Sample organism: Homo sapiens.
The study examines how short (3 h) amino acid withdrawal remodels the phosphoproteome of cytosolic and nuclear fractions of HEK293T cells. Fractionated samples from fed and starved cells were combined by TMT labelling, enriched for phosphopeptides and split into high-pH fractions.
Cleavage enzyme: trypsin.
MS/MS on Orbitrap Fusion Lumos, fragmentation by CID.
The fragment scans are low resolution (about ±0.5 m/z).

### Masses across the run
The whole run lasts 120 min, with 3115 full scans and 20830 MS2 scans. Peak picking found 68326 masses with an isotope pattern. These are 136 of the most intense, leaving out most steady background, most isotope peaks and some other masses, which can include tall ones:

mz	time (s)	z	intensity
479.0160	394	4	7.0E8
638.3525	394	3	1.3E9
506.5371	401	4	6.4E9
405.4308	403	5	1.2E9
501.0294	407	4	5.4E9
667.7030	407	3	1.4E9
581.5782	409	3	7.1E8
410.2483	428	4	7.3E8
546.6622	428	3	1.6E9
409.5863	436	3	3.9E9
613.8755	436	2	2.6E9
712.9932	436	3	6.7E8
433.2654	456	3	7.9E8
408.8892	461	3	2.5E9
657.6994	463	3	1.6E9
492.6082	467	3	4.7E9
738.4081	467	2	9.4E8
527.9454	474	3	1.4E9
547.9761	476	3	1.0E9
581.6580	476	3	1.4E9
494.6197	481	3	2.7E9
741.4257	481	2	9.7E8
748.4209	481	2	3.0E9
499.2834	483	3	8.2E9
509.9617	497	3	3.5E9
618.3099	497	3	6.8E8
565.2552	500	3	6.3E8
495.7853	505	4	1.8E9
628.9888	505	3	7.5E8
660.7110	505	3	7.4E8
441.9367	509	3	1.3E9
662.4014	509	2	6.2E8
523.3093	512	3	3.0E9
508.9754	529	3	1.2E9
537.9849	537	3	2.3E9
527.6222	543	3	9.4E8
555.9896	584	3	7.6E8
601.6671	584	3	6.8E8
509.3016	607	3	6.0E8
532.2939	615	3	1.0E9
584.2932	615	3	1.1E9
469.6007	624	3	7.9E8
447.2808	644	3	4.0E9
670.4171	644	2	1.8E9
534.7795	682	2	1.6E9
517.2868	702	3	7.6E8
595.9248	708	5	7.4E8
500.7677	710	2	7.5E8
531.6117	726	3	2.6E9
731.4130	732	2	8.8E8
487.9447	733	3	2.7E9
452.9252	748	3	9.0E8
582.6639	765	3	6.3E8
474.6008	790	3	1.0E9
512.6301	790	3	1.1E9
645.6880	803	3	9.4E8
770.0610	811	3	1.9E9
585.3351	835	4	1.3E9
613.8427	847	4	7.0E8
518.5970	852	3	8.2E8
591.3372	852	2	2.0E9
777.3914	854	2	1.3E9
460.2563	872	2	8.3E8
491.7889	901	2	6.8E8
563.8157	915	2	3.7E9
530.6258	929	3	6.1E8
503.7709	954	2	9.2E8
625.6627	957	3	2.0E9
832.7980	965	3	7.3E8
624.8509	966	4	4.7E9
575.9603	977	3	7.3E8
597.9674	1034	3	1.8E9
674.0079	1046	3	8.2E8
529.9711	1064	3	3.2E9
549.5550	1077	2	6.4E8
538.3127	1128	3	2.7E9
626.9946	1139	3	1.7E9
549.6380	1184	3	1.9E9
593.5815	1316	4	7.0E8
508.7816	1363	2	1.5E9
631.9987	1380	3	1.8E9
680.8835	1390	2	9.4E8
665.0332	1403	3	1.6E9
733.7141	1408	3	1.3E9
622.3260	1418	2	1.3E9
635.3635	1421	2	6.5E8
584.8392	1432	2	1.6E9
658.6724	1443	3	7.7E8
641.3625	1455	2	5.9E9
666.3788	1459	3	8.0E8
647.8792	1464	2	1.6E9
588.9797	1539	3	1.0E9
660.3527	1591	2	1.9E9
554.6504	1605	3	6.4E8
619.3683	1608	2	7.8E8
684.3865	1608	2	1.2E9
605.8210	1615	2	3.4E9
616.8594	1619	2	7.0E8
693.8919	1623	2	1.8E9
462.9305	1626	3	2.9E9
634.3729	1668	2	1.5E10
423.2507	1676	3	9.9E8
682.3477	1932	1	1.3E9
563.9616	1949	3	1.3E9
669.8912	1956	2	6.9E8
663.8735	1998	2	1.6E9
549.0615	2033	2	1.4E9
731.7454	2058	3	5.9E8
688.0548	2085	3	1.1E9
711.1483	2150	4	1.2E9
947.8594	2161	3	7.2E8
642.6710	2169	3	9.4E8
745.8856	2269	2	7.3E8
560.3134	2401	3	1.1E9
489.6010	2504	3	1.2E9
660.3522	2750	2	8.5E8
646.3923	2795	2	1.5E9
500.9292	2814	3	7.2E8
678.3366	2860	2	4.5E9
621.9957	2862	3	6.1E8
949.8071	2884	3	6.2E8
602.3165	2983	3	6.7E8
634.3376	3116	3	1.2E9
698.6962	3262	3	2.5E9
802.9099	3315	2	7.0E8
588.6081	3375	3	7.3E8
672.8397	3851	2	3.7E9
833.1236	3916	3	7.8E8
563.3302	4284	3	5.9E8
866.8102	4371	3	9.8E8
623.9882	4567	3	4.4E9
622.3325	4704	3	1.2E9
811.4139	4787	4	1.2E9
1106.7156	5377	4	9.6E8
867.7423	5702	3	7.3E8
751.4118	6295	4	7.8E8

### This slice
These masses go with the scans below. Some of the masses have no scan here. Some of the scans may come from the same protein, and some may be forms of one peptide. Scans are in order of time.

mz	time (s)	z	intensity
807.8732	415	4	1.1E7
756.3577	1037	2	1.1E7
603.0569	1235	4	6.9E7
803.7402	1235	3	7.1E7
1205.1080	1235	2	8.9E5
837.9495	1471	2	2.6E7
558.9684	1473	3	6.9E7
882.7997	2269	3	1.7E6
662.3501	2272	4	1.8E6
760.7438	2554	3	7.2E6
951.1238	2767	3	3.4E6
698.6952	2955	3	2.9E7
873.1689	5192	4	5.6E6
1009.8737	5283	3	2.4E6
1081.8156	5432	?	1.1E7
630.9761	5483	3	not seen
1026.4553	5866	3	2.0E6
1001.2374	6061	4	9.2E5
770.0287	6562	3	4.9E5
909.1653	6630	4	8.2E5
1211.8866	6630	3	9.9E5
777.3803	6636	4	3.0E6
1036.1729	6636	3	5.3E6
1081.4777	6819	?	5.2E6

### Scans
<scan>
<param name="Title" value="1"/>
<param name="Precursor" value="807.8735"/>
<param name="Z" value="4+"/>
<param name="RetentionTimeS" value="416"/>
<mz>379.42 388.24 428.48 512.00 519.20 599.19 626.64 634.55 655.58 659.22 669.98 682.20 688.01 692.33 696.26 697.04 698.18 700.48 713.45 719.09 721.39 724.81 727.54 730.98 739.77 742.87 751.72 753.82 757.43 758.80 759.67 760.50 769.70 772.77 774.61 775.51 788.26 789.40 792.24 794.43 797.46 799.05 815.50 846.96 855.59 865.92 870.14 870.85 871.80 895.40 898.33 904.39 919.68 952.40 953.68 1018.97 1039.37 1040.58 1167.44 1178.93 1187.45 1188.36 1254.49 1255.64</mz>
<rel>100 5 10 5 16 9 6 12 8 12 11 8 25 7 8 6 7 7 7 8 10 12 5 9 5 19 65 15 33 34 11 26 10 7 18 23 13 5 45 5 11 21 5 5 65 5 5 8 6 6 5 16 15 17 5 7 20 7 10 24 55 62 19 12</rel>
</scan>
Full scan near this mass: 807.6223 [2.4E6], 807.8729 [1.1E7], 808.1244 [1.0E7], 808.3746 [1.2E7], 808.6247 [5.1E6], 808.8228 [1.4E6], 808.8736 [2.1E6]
Peak identities: 519.20 is y4, 721.39 is y6, 895.40 is y8, 952.40 is y9, 1039.37 is y10, 1167.44 is y11, 1254.49 is y12, 696.26 is y13++, 760.50 is y14++, 1178.93 is y23++, 775.51 is b3, 855.59 is b13++, 919.68 is b14++, 659.22 is b15+++, 904.39 is b23+++, 757.43 is b3-H2O, 634.55 is b9-H3PO4++, 669.98 is b10-H3PO4++, 713.45 is b11-H3PO4++, 688.01 is b16+++ or y13-NH3++, 1255.64 is y12 13C
Candidate: [TMT6plex]-TK[TMT6plex]SPPASS[Phospho]AASADQHSQSGSSSDNTER (0.45); else [TMT6plex]-TK[TMT6plex]SPPAS[Phospho]SAASADQHSQSGSSSDNTER (0.35); else [TMT6plex]-TK[TMT6plex]S[Phospho]PPASSAASADQHSQSGSSSDNTER (0.10); else [TMT6plex]-TK[TMT6plex]SPPASSAAS[Phospho]ADQHSQSGSSSDNTER (0.05)
The fragments leave the site open.
Source protein: YY1-associated factor 2 (YAF2, Q8IY57)

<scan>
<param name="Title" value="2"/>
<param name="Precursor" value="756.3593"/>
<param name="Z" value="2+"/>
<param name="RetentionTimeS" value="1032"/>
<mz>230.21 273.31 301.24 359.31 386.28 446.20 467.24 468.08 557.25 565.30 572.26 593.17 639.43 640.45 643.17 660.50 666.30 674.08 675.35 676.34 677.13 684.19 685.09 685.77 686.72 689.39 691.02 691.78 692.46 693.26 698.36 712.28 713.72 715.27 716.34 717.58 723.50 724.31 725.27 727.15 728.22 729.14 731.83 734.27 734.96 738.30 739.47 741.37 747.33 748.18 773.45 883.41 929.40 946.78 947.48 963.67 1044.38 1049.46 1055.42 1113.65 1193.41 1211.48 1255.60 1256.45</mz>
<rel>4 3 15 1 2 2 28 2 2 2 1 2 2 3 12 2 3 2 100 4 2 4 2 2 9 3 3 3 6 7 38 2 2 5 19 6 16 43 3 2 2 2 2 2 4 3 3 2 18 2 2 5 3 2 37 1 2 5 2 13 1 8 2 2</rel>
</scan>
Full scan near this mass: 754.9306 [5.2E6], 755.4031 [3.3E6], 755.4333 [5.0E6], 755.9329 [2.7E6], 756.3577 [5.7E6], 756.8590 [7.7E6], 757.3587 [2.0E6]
Peak identities: 446.20 is y4, 947.48 is y9, 1211.48 is y11, 301.24 is b1, 565.30 is b3, 689.39 is y6-NH3, 929.40 is y9-H2O, 1113.65 is y11-H3PO4, 467.24 is b3-H3PO4, 273.31 is a1, 747.33 is precursor-H2O++, 468.08 is b3-H3PO4 13C
Candidate: [TMT6plex]-APS[Phospho]PSGLM[Oxidation]SPSR (0.99)
Source protein: Calmodulin-regulated spectrin-associated protein 3 (CAMSAP3, Q9P1Y5)

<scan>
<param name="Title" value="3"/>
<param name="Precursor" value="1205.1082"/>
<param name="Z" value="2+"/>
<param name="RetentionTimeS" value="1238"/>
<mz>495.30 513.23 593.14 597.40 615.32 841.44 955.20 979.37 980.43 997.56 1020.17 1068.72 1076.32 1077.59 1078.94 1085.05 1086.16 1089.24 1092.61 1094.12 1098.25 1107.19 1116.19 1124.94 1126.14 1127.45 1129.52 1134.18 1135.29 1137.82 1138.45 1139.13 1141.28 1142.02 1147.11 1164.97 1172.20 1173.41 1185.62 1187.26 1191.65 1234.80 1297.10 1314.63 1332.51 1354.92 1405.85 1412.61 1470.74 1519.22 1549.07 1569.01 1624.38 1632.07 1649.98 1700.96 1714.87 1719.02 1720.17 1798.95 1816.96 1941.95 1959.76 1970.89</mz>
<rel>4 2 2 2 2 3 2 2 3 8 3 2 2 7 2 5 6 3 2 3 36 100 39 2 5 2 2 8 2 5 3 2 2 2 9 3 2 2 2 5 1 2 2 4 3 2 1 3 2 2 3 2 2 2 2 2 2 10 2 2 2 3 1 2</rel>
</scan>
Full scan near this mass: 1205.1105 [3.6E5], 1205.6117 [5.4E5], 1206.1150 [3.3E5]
Peak identities: 593.14 is y5, 1412.61 is y10, 615.32 is b5, 841.44 is b7, 997.56 is b8, 1191.65 is b10, 1549.07 is b11, 1649.98 is b12, 1816.96 is b13, 495.30 is y5-H3PO4, 1314.63 is y10-H3PO4, 1470.74 is y11-H3PO4, 980.43 is b8-NH3, 1077.59 is b9-NH3, 1632.07 is b12-H2O, 1719.02 is b13-H3PO4, 1798.95 is b13-H2O, 1720.17 is b13-H3PO4 13C
Candidate: [TMT6plex]-AGLGSPERPPK[TMT6plex]TS[Phospho]PGS[Phospho]PR (0.95)
Source protein: Coiled-coil domain-containing protein 86 (CCDC86, Q9H6F5)

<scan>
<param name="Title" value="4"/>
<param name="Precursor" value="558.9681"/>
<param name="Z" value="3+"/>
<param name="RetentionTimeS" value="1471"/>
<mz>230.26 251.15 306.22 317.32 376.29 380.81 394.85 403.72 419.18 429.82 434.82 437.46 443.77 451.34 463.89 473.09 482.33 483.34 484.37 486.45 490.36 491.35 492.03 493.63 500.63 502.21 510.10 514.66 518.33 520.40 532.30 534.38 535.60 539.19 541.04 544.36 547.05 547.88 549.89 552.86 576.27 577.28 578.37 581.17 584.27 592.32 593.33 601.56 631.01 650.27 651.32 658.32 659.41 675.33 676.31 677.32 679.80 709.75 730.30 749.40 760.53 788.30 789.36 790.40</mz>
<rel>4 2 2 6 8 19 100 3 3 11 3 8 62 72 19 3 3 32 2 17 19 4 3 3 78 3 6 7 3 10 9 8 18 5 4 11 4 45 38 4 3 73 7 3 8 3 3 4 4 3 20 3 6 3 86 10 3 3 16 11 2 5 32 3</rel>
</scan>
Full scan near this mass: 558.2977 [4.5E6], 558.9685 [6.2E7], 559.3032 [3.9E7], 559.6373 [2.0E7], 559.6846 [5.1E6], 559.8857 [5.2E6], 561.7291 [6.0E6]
Peak identities: 376.29 is y1, 490.36 is y2, 577.28 is y3, 676.31 is y4, 789.36 is y5, 463.89 is y6++, 547.88 is y8++, 317.32 is b1, 581.17 is b3, 749.40 is b5, 443.77 is b6++, 549.89 is b8++, 483.34 is b3-H3PO4, 651.32 is b5-H3PO4, 788.30 is b6-H3PO4, 394.85 is b6-H3PO4++, 451.34 is b7-H3PO4++, 544.36 is b9-H3PO4++, 601.56 is b10-H3PO4++, 500.63 is b7++ or b8-H3PO4++, 484.37 is b3-H3PO4 13C, 491.35 is y2 13C, 578.37 is y3 13C, 677.32 is y4 13C, 790.40 is y5 13C
Candidate: [TMT6plex]-SPS[Phospho]PAHIVSNK[TMT6plex] (0.90); else [TMT6plex]-S[Phospho]PSPAHIVSNK[TMT6plex] (0.10)
The fragments leave the site open.
Source protein: Transcription factor 7-like 2 (TCF7L2, Q9NQB0)

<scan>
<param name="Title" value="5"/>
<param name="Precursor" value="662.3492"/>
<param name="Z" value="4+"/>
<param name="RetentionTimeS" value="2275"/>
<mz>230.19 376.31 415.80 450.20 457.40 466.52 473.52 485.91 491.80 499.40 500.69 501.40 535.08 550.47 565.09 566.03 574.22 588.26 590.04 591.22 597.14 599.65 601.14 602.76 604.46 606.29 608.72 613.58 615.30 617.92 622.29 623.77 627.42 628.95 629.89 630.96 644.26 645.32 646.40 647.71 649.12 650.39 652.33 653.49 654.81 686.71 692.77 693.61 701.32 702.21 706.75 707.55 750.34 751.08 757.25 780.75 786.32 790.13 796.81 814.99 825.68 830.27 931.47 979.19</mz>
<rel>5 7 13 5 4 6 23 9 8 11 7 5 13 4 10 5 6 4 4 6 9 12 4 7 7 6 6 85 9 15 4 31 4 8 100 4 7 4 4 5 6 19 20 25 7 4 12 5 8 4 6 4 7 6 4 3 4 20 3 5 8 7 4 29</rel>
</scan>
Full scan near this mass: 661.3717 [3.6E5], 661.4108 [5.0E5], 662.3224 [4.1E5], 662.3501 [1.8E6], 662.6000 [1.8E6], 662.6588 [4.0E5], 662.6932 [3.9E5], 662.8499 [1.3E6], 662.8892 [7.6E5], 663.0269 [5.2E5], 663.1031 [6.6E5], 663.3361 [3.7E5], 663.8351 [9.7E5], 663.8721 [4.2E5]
Peak identities: 376.31 is y1, 499.40 is y4++, 535.08 is y5++, 814.99 is y10++, 588.26 is b4, 701.32 is b5, 830.27 is b6, 415.80 is b6++, 931.47 is b7, 617.92 is b10++, 790.13 is b13++, 622.29 is y3-H2O, 485.91 is y5-H3PO4++, 652.33 is b11-H2O++, 702.21 is b5 13C
Candidate: [TMT6plex]-ASLSLETSESSQEAK[TMT6plex]S[Phospho]PK[TMT6plex] (0.99)
Source protein: Inositol hexakisphosphate kinase 1 (IP6K1, Q92551)

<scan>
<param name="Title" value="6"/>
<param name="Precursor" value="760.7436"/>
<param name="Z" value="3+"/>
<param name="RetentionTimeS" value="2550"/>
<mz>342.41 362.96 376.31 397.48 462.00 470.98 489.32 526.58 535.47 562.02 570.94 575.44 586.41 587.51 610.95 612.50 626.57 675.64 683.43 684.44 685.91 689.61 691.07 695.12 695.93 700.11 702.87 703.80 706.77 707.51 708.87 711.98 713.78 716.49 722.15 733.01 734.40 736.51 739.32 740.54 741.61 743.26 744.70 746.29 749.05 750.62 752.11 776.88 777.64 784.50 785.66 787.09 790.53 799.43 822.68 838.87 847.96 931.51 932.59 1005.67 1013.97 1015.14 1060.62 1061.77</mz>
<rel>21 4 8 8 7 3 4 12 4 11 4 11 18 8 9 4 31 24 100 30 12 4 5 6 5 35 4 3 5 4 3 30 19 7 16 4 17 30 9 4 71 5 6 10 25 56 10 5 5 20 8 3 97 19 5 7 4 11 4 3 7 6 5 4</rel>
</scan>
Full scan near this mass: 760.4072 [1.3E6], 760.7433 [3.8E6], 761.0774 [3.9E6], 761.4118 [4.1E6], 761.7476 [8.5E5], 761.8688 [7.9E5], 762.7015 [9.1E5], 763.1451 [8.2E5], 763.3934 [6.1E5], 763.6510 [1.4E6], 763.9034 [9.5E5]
Peak identities: 376.31 is y1, 489.32 is y2, 586.41 is y3, 683.43 is y4, 342.41 is y4++, 784.50 is y5, 931.51 is y6, 1060.62 is y7, 575.44 is b5++, 610.95 is b6++, 675.64 is b7++, 749.05 is b8++, 707.51 is b2-NH3, 397.48 is b3-H3PO4++, 462.00 is b4-H3PO4++, 526.58 is b5-H3PO4++, 562.02 is b6-H3PO4++, 626.57 is b7-H3PO4++, 700.11 is b8-H3PO4++, 750.62 is b9-H3PO4++, 790.53 is b9-H2O++, 684.44 is y4 13C, 785.66 is y5 13C, 932.59 is y6 13C
Candidate: [TMT6plex]-K[TMT6plex]HS[Phospho]EEAEFTPPLK[TMT6plex] (0.99)
Source protein: DNA-directed RNA polymerase I subunit RPA43 (POLR1F, Q3B726)

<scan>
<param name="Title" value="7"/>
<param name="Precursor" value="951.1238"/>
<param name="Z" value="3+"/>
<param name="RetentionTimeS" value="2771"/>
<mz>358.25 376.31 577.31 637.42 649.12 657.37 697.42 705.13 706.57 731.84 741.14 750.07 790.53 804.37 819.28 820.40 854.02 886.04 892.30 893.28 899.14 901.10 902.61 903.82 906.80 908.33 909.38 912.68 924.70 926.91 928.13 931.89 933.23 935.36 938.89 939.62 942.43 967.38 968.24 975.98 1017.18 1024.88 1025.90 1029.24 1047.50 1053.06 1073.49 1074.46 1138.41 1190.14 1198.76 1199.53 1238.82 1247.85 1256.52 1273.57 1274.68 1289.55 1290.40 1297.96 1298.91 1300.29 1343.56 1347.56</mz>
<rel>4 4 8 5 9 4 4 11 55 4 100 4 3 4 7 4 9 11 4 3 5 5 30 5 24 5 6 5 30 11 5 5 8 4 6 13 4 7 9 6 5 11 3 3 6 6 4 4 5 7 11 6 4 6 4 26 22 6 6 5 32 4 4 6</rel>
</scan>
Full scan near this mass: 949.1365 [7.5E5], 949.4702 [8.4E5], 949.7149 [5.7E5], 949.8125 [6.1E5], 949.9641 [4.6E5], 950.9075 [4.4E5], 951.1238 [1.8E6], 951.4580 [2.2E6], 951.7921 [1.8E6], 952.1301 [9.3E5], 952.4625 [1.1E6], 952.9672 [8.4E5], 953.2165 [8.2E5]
Peak identities: 376.31 is y1, 577.31 is y3, 705.13 is y4, 804.37 is y5, 1047.50 is y7, 1273.57 is y9, 1017.18 is y15++, 1073.49 is y16++, 819.28 is b5, 649.12 is b9++, 706.57 is b10++, 902.61 is b13++, 967.38 is b14++, 924.70 is y14-H3PO4++, 968.24 is y15-H3PO4++, 1198.76 is y19-H3PO4++, 741.14 is b11-H3PO4++, 854.02 is b13-H3PO4++, 820.40 is b5 13C, 1274.68 is y9 13C
Candidate: [TMT6plex]-QFSNISFSRDS[Phospho]PEENVQSNK[TMT6plex] (0.75); else [TMT6plex]-QFSNISFS[Phospho]RDSPEENVQSNK[TMT6plex] (0.15)
The fragments leave the site open.
Source protein: Trinucleotide repeat-containing gene 6A protein (TNRC6A, Q8NDV7)

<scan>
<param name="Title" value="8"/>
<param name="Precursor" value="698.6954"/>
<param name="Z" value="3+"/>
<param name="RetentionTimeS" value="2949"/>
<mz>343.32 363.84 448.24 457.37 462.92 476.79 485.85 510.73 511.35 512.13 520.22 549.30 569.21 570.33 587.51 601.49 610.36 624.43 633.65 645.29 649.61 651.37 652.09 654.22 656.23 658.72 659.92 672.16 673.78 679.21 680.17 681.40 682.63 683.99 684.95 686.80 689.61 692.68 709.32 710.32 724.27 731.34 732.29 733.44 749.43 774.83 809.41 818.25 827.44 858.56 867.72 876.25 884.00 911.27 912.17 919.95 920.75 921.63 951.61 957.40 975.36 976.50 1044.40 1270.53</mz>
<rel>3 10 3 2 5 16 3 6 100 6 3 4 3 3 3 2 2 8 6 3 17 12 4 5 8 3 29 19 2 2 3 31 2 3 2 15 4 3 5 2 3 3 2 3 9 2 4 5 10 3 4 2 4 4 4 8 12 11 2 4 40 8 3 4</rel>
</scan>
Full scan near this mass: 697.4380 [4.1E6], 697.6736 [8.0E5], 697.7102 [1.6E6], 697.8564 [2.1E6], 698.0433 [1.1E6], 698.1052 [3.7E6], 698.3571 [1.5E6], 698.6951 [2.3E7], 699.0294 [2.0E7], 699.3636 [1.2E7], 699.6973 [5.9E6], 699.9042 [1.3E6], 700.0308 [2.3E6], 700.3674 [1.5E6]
Peak identities: 448.24 is y4, 549.30 is y5, 749.43 is y7, 975.36 is y9, 457.37 is b3, 570.33 is b4, 363.84 is b5++, 476.79 is b7++, 587.51 is y11-H3PO4++, 827.44 is y16-H3PO4++, 511.35 is b8-H3PO4++, 624.43 is b10-H3PO4++, 976.50 is y9 13C
Candidate: [TMT6plex]-LGGLRPES[Phospho]PESLTSVSR (0.99)
Source protein: Coiled-coil domain-containing protein 86 (CCDC86, Q9H6F5)

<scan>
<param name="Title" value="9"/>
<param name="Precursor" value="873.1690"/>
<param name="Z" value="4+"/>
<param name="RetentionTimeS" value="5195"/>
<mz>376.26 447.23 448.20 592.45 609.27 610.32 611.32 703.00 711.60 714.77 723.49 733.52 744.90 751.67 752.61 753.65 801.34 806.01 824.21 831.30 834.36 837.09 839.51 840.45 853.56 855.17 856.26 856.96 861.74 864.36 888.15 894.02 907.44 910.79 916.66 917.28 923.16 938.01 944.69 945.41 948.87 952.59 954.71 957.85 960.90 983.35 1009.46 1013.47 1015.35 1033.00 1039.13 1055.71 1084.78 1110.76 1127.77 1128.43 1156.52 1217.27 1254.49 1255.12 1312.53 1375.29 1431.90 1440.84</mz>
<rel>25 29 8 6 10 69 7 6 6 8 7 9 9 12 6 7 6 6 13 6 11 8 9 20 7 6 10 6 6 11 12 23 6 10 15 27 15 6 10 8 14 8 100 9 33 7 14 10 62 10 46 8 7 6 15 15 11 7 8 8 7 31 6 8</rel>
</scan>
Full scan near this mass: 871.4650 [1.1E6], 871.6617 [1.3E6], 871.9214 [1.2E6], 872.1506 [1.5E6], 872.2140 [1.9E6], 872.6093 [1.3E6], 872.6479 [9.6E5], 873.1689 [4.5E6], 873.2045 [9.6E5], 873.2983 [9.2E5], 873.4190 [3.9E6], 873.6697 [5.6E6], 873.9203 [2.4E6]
Peak identities: 376.26 is y1, 447.23 is y2, 610.32 is y3, 723.49 is y4, 801.34 is y13++, 907.44 is y15++, 834.36 is y22+++, 1217.27 is b7, 888.15 is b13++, 944.69 is b14++, 1013.47 is b15++, 1156.52 is b18++, 1254.49 is b20++, 1440.84 is b24++, 592.45 is y3-H2O, 1375.29 is b23-H2O++ or b9, 448.20 is y2 13C, 611.32 is y3 13C
Candidate: [TMT6plex]-WDSY[Phospho]ENLSADGEVLHTQGPVDGSLYAK[TMT6plex] (0.40); else [TMT6plex]-WDS[Phospho]YENLSADGEVLHTQGPVDGSLYAK[TMT6plex] (0.40); else [TMT6plex]-WDSYENLS[Phospho]ADGEVLHTQGPVDGSLYAK[TMT6plex] (0.15)
The fragments leave the site open.
Source protein: Tensin-3 (TNS3, Q68CZ2)

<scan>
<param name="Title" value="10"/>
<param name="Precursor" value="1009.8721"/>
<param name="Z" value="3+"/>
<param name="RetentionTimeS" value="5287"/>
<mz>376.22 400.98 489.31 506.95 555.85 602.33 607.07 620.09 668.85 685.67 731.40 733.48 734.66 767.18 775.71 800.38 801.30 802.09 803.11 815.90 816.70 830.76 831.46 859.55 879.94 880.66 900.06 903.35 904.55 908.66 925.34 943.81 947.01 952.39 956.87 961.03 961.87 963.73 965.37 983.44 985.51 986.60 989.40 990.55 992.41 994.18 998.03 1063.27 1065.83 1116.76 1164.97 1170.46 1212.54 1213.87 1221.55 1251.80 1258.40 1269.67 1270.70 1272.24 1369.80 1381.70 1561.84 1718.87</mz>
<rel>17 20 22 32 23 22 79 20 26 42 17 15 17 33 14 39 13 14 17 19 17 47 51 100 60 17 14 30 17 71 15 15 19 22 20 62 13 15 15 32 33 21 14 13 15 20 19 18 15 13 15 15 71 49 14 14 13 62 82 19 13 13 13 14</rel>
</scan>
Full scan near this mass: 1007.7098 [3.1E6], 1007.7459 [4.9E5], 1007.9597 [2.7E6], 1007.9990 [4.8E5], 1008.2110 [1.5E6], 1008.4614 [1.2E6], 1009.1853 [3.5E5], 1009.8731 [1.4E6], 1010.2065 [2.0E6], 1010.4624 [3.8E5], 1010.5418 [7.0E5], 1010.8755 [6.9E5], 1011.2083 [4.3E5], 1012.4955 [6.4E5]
Peak identities: 376.22 is y1, 489.31 is y2, 602.33 is y3, 1212.54 is y9, 607.07 is y9++, 1269.67 is y10, 1065.83 is y17++, 555.85 is b6++, 668.85 is b8++, 815.90 is b10++, 879.94 is b11++, 908.66 is b12++, 956.87 is b13++, 1063.27 is b15++, 1213.87 is b18++, 800.38 is b4-H3PO4, 506.95 is b6-H3PO4++, 620.09 is b8-H3PO4++, 685.67 is b9-H3PO4++, 767.18 is b10-H3PO4++, 831.46 is b11-H3PO4++, 859.55 is b12-H3PO4++, 1164.97 is b18-H3PO4++, 1221.55 is b19-H3PO4++, 731.40 is y4 or b3, 903.35 is y14++ or y6, 801.30 is b4-H3PO4 13C
Candidate: [TMT6plex]-GSK[TMT6plex]S[Phospho]PDLLMYQGPPDTAEIIK[TMT6plex] (0.80); else [TMT6plex]-GS[Phospho]K[TMT6plex]SPDLLMYQGPPDTAEIIK[TMT6plex] (0.20)
The fragments leave the site open.
Source protein: Alpha-ketoglutarate dehydrogenase component 4 (KGD4, P82909)

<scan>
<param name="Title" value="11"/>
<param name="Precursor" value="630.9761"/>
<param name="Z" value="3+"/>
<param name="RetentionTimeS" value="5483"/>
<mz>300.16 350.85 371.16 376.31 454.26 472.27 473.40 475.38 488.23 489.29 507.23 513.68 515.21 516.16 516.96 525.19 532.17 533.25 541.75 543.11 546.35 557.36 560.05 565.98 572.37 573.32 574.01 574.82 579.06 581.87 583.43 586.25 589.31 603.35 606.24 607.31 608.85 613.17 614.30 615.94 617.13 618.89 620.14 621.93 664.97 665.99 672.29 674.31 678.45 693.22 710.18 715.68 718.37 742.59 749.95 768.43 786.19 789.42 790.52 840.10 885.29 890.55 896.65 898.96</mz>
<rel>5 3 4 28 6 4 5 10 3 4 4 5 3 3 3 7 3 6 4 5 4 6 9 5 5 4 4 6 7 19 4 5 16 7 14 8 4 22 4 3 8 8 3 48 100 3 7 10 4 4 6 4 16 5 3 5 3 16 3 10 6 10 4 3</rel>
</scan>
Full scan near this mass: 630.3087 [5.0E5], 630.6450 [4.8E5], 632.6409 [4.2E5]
Peak identities: -
Candidate: unidentified

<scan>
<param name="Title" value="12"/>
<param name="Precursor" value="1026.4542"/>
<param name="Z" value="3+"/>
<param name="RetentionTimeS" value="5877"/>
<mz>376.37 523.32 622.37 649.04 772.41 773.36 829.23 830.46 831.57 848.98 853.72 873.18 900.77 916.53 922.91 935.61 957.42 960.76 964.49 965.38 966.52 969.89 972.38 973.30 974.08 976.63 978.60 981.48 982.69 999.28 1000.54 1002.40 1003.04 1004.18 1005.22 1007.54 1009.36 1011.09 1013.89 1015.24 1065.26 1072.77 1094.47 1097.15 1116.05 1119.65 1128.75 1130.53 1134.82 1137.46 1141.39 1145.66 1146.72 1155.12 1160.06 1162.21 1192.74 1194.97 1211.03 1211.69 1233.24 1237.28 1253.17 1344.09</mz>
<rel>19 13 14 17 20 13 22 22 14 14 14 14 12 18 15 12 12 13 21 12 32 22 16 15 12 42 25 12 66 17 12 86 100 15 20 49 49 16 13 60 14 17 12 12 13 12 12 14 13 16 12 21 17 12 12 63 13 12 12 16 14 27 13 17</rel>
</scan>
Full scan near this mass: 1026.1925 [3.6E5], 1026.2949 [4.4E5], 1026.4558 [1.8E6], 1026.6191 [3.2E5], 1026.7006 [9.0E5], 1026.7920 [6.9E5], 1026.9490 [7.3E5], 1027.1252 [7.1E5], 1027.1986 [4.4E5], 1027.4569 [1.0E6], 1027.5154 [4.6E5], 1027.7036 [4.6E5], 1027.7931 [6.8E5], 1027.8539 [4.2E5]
Peak identities: -
Candidate: unidentified

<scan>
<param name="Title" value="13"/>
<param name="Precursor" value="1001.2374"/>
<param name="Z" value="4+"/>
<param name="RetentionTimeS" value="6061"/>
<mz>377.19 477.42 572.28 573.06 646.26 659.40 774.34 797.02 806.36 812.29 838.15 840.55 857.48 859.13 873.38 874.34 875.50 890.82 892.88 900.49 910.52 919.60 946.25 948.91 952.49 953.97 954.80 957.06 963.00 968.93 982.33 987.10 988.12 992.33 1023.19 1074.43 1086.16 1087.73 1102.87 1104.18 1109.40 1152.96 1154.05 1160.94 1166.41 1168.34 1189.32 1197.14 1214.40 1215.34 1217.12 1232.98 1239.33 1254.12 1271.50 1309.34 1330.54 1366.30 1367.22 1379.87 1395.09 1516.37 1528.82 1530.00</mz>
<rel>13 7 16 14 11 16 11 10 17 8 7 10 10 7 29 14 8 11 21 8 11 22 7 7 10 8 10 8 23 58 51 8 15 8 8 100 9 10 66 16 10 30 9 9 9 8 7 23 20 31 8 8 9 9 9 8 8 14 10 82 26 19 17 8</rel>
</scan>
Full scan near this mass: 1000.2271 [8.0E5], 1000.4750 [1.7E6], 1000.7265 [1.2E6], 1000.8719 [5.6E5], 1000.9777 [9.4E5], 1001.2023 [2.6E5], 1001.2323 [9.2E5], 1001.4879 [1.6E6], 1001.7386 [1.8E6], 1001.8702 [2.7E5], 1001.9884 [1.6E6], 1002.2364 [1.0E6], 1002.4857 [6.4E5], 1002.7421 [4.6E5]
Peak identities: 659.40 is y5, 1215.34 is y10, 1330.54 is y11, 982.33 is y17++, 1074.43 is y19++, 1102.87 is y20++, 1152.96 is y21++, 1366.30 is y25++, 1395.09 is y26++, 377.19 is b1, 646.26 is b4, 774.34 is b5, 873.38 is b6, 1214.40 is b10, 1271.50 is b11, 1104.18 is y21-H3PO4++, 874.34 is b6 13C
Candidate: [TMT6plex]-FPGDQVVNGAGPELSTGPSPGS[Phospho]PTLDIDQSIEQLNR (0.45); else [TMT6plex]-FPGDQVVNGAGPELSTGPS[Phospho]PGSPTLDIDQSIEQLNR (0.15); else [TMT6plex]-FPGDQVVNGAGPELSTGPSPGSPT[Phospho]LDIDQSIEQLNR (0.15); else [TMT6plex]-FPGDQVVNGAGPELS[Phospho]TGPSPGSPTLDIDQSIEQLNR (0.10)
The fragments leave the site open.
Source protein: Tensin-3 (TNS3, Q68CZ2)

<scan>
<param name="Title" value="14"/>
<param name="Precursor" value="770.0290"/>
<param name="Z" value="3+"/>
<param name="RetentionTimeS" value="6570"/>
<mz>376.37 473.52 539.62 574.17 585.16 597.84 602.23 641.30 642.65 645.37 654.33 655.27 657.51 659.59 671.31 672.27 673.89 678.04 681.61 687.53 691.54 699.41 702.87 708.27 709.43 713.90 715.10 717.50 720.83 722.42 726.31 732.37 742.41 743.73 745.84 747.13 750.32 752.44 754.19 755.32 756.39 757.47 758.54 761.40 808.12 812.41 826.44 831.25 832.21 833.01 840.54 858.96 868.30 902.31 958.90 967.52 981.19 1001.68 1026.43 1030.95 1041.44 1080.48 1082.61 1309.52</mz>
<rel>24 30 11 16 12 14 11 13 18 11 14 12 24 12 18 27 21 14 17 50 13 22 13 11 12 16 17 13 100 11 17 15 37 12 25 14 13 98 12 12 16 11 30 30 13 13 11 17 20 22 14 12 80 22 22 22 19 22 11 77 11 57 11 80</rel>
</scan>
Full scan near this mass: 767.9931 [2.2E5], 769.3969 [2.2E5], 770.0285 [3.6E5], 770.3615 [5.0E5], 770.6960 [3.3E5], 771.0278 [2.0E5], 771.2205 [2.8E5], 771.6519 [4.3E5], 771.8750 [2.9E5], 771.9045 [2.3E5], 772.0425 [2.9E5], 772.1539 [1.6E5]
Peak identities: -
Candidate: unidentified

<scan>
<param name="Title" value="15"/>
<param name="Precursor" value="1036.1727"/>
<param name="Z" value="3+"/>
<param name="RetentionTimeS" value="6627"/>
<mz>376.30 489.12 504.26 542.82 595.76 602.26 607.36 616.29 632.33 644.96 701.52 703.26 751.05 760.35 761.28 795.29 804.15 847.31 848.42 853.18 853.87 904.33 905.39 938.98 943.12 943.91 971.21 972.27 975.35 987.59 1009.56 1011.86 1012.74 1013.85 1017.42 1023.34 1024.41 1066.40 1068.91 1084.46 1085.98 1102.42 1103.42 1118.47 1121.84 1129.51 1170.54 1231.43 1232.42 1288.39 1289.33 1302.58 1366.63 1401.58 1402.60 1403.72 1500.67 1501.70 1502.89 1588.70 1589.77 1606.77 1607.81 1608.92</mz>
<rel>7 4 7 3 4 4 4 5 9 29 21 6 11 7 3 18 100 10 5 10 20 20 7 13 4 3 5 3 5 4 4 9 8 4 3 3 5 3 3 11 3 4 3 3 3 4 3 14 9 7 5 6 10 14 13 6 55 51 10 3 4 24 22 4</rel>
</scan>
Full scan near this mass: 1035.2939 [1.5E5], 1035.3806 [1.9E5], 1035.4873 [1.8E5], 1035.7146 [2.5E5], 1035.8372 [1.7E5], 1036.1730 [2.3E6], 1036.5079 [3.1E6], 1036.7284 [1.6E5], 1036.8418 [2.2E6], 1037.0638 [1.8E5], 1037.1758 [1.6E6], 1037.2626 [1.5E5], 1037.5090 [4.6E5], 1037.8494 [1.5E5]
Peak identities: 376.30 is y1, 504.26 is y2, 632.33 is y3, 760.35 is y4, 847.31 is y5, 904.33 is y6, 1118.47 is y8, 1606.77 is y12, 804.15 is y12++, 853.87 is y13++, 938.98 is y15++, 1011.86 is y16++, 971.21 is b6, 1084.46 is b7, 1231.43 is b8, 1288.39 is b9, 644.96 is b9++, 1401.58 is b10, 1500.67 is b11, 751.05 is b11++, 987.59 is y7-H2O, 1589.77 is y12-NH3, 1066.40 is b7-H2O, 795.29 is y12-NH3++ or y12-H2O++, 761.28 is y4 13C, 848.42 is y5 13C, 905.39 is y6 13C, 972.27 is b6 13C, 1232.42 is b8 13C, 1289.33 is b9 13C, 1402.60 is b10 13C, 1501.70 is b11 13C, 1607.81 is y12 13C
Candidate: [TMT6plex]-SES[Phospho]NEDLFGLVPFDEITGSQQQK[TMT6plex] (0.55); else [TMT6plex]-S[Phospho]ESNEDLFGLVPFDEITGSQQQK[TMT6plex] (0.45)
The fragments leave the site open.
Source protein: BMP-2-inducible protein kinase (BMP2K, Q9NSY1)

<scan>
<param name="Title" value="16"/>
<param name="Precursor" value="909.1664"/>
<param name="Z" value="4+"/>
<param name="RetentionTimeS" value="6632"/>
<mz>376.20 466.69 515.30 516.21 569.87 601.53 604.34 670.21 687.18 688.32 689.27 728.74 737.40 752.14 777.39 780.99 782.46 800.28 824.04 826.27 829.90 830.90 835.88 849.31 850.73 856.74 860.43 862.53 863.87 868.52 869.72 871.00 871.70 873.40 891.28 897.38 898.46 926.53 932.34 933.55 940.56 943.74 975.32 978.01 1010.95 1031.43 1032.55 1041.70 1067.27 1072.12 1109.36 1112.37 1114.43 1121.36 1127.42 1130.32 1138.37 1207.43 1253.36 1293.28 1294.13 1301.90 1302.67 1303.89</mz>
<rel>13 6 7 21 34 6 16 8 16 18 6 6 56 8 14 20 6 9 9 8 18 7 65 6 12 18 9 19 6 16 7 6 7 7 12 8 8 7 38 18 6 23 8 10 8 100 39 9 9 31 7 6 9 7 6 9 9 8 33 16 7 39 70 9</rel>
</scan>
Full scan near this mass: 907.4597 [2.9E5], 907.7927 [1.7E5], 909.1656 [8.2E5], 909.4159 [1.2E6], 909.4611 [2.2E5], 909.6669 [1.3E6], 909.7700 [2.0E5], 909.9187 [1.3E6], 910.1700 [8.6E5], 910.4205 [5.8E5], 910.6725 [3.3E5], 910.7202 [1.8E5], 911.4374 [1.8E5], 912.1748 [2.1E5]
Peak identities: 515.30 is y4, 687.18 is y6, 800.28 is y7, 1138.37 is y11, 569.87 is y11++, 737.40 is y14++, 780.99 is y15++, 975.32 is y19++, 1114.43 is y21++, 1253.36 is y23++, 1301.90 is y24++, 688.32 is b4, 932.34 is b6, 1031.43 is b7, 516.21 is b7++, 777.39 is b11++, 1207.43 is y12-H3PO4, 604.34 is y12-H3PO4++, 978.01 is b15-H2O++, 1072.12 is b17-H2O++, 689.27 is b4 13C, 1032.55 is b7 13C
Candidate: [TMT6plex]-LEESPFVPYDFMNSSTSPAS[Phospho]PPGSIGDGWPR (0.90)
Source protein: Trinucleotide repeat-containing gene 6A protein (TNRC6A, Q8NDV7)

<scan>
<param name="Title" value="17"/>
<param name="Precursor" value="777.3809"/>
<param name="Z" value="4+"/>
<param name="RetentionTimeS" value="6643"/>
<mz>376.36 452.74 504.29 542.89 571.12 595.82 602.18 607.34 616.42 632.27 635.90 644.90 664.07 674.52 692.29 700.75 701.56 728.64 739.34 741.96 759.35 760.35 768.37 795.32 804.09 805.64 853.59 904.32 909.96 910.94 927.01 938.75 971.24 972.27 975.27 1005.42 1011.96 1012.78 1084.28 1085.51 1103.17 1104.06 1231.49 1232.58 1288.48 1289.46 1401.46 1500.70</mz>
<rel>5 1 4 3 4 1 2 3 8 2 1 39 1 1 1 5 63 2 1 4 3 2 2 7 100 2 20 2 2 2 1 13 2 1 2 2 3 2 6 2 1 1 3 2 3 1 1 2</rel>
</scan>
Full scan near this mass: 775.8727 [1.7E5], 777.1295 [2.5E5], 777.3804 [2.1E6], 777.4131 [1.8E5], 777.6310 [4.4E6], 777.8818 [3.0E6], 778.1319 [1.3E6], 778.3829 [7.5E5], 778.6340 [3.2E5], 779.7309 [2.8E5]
Peak identities: 376.36 is y1, 504.29 is y2, 632.27 is y3, 804.09 is y12++, 853.59 is y13++, 938.75 is y15++, 1011.96 is y16++, 1084.28 is b7, 542.89 is b7++, 1231.49 is b8, 616.42 is b8++, 1288.48 is b9, 644.90 is b9++, 741.96 is b11-H2O++, 701.56 is b10++ or b11-H3PO4++, 1232.58 is b8 13C, 1289.46 is b9 13C
Candidate: [TMT6plex]-SES[Phospho]NEDLFGLVPFDEITGSQQQK[TMT6plex] (0.60); else [TMT6plex]-S[Phospho]ESNEDLFGLVPFDEITGSQQQK[TMT6plex] (0.40)
The fragments leave the site open.
Source protein: BMP-2-inducible protein kinase (BMP2K, Q9NSY1)

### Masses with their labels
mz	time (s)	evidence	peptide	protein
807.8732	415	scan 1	[TMT6plex]-TK[TMT6plex]SPPASS[Phospho]AASADQHSQSGSSSDNTER (site uncertain)	YAF2
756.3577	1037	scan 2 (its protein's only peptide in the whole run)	[TMT6plex]-APS[Phospho]PSGLM[Oxidation]SPSR	CAMSAP3 (rests on one peptide)
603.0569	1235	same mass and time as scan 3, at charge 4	[TMT6plex]-AGLGSPERPPK[TMT6plex]TS[Phospho]PGS[Phospho]PR	CCDC86
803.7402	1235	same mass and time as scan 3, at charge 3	[TMT6plex]-AGLGSPERPPK[TMT6plex]TS[Phospho]PGS[Phospho]PR	CCDC86
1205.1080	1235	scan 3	[TMT6plex]-AGLGSPERPPK[TMT6plex]TS[Phospho]PGS[Phospho]PR	CCDC86
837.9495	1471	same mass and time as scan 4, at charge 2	[TMT6plex]-SPS[Phospho]PAHIVSNK[TMT6plex] (site uncertain)	TCF7L2
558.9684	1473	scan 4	[TMT6plex]-SPS[Phospho]PAHIVSNK[TMT6plex] (site uncertain)	TCF7L2
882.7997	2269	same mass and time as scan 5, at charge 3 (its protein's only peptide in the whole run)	[TMT6plex]-ASLSLETSESSQEAK[TMT6plex]S[Phospho]PK[TMT6plex]	IP6K1 (rests on one peptide)
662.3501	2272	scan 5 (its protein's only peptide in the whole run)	[TMT6plex]-ASLSLETSESSQEAK[TMT6plex]S[Phospho]PK[TMT6plex]	IP6K1 (rests on one peptide)
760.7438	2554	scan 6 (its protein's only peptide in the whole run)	[TMT6plex]-K[TMT6plex]HS[Phospho]EEAEFTPPLK[TMT6plex]	POLR1F (rests on one peptide)
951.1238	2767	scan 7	[TMT6plex]-QFSNISFSRDS[Phospho]PEENVQSNK[TMT6plex] (site uncertain)	TNRC6A
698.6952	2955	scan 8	[TMT6plex]-LGGLRPES[Phospho]PESLTSVSR	CCDC86
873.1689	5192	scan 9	[TMT6plex]-WDSY[Phospho]ENLSADGEVLHTQGPVDGSLYAK[TMT6plex] (site uncertain)	TNS3
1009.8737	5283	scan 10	[TMT6plex]-GSK[TMT6plex]S[Phospho]PDLLMYQGPPDTAEIIK[TMT6plex] (site uncertain)	KGD4
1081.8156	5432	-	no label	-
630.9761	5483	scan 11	no label	-
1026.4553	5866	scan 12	no label	-
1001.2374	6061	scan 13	[TMT6plex]-FPGDQVVNGAGPELSTGPSPGS[Phospho]PTLDIDQSIEQLNR (site uncertain)	TNS3
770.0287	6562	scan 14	no label	-
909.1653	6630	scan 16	[TMT6plex]-LEESPFVPYDFMNSSTSPAS[Phospho]PPGSIGDGWPR	TNRC6A
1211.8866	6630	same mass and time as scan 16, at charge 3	[TMT6plex]-LEESPFVPYDFMNSSTSPAS[Phospho]PPGSIGDGWPR	TNRC6A
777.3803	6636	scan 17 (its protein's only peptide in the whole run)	[TMT6plex]-SES[Phospho]NEDLFGLVPFDEITGSQQQK[TMT6plex] (site uncertain)	BMP2K (rests on one peptide)
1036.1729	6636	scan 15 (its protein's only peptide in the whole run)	[TMT6plex]-SES[Phospho]NEDLFGLVPFDEITGSQQQK[TMT6plex] (site uncertain)	BMP2K (rests on one peptide)
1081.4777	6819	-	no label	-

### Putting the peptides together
- Scans 3 and 8: 2 peptides of Coiled-coil domain-containing protein 86 (CCDC86, Q9H6F5). These scans cover residues 11-27 and 54-71 of its 360 residues.
- Scans 7 and 16: 2 peptides of Trinucleotide repeat-containing gene 6A protein (TNRC6A, Q8NDV7). These scans cover residues 1207-1226 and 1566-1596 of its 1962 residues.
- Scans 9 and 13: 2 peptides of Tensin-3 (TNS3, Q68CZ2). These scans cover residues 330-356 and 669-704 of its 1445 residues.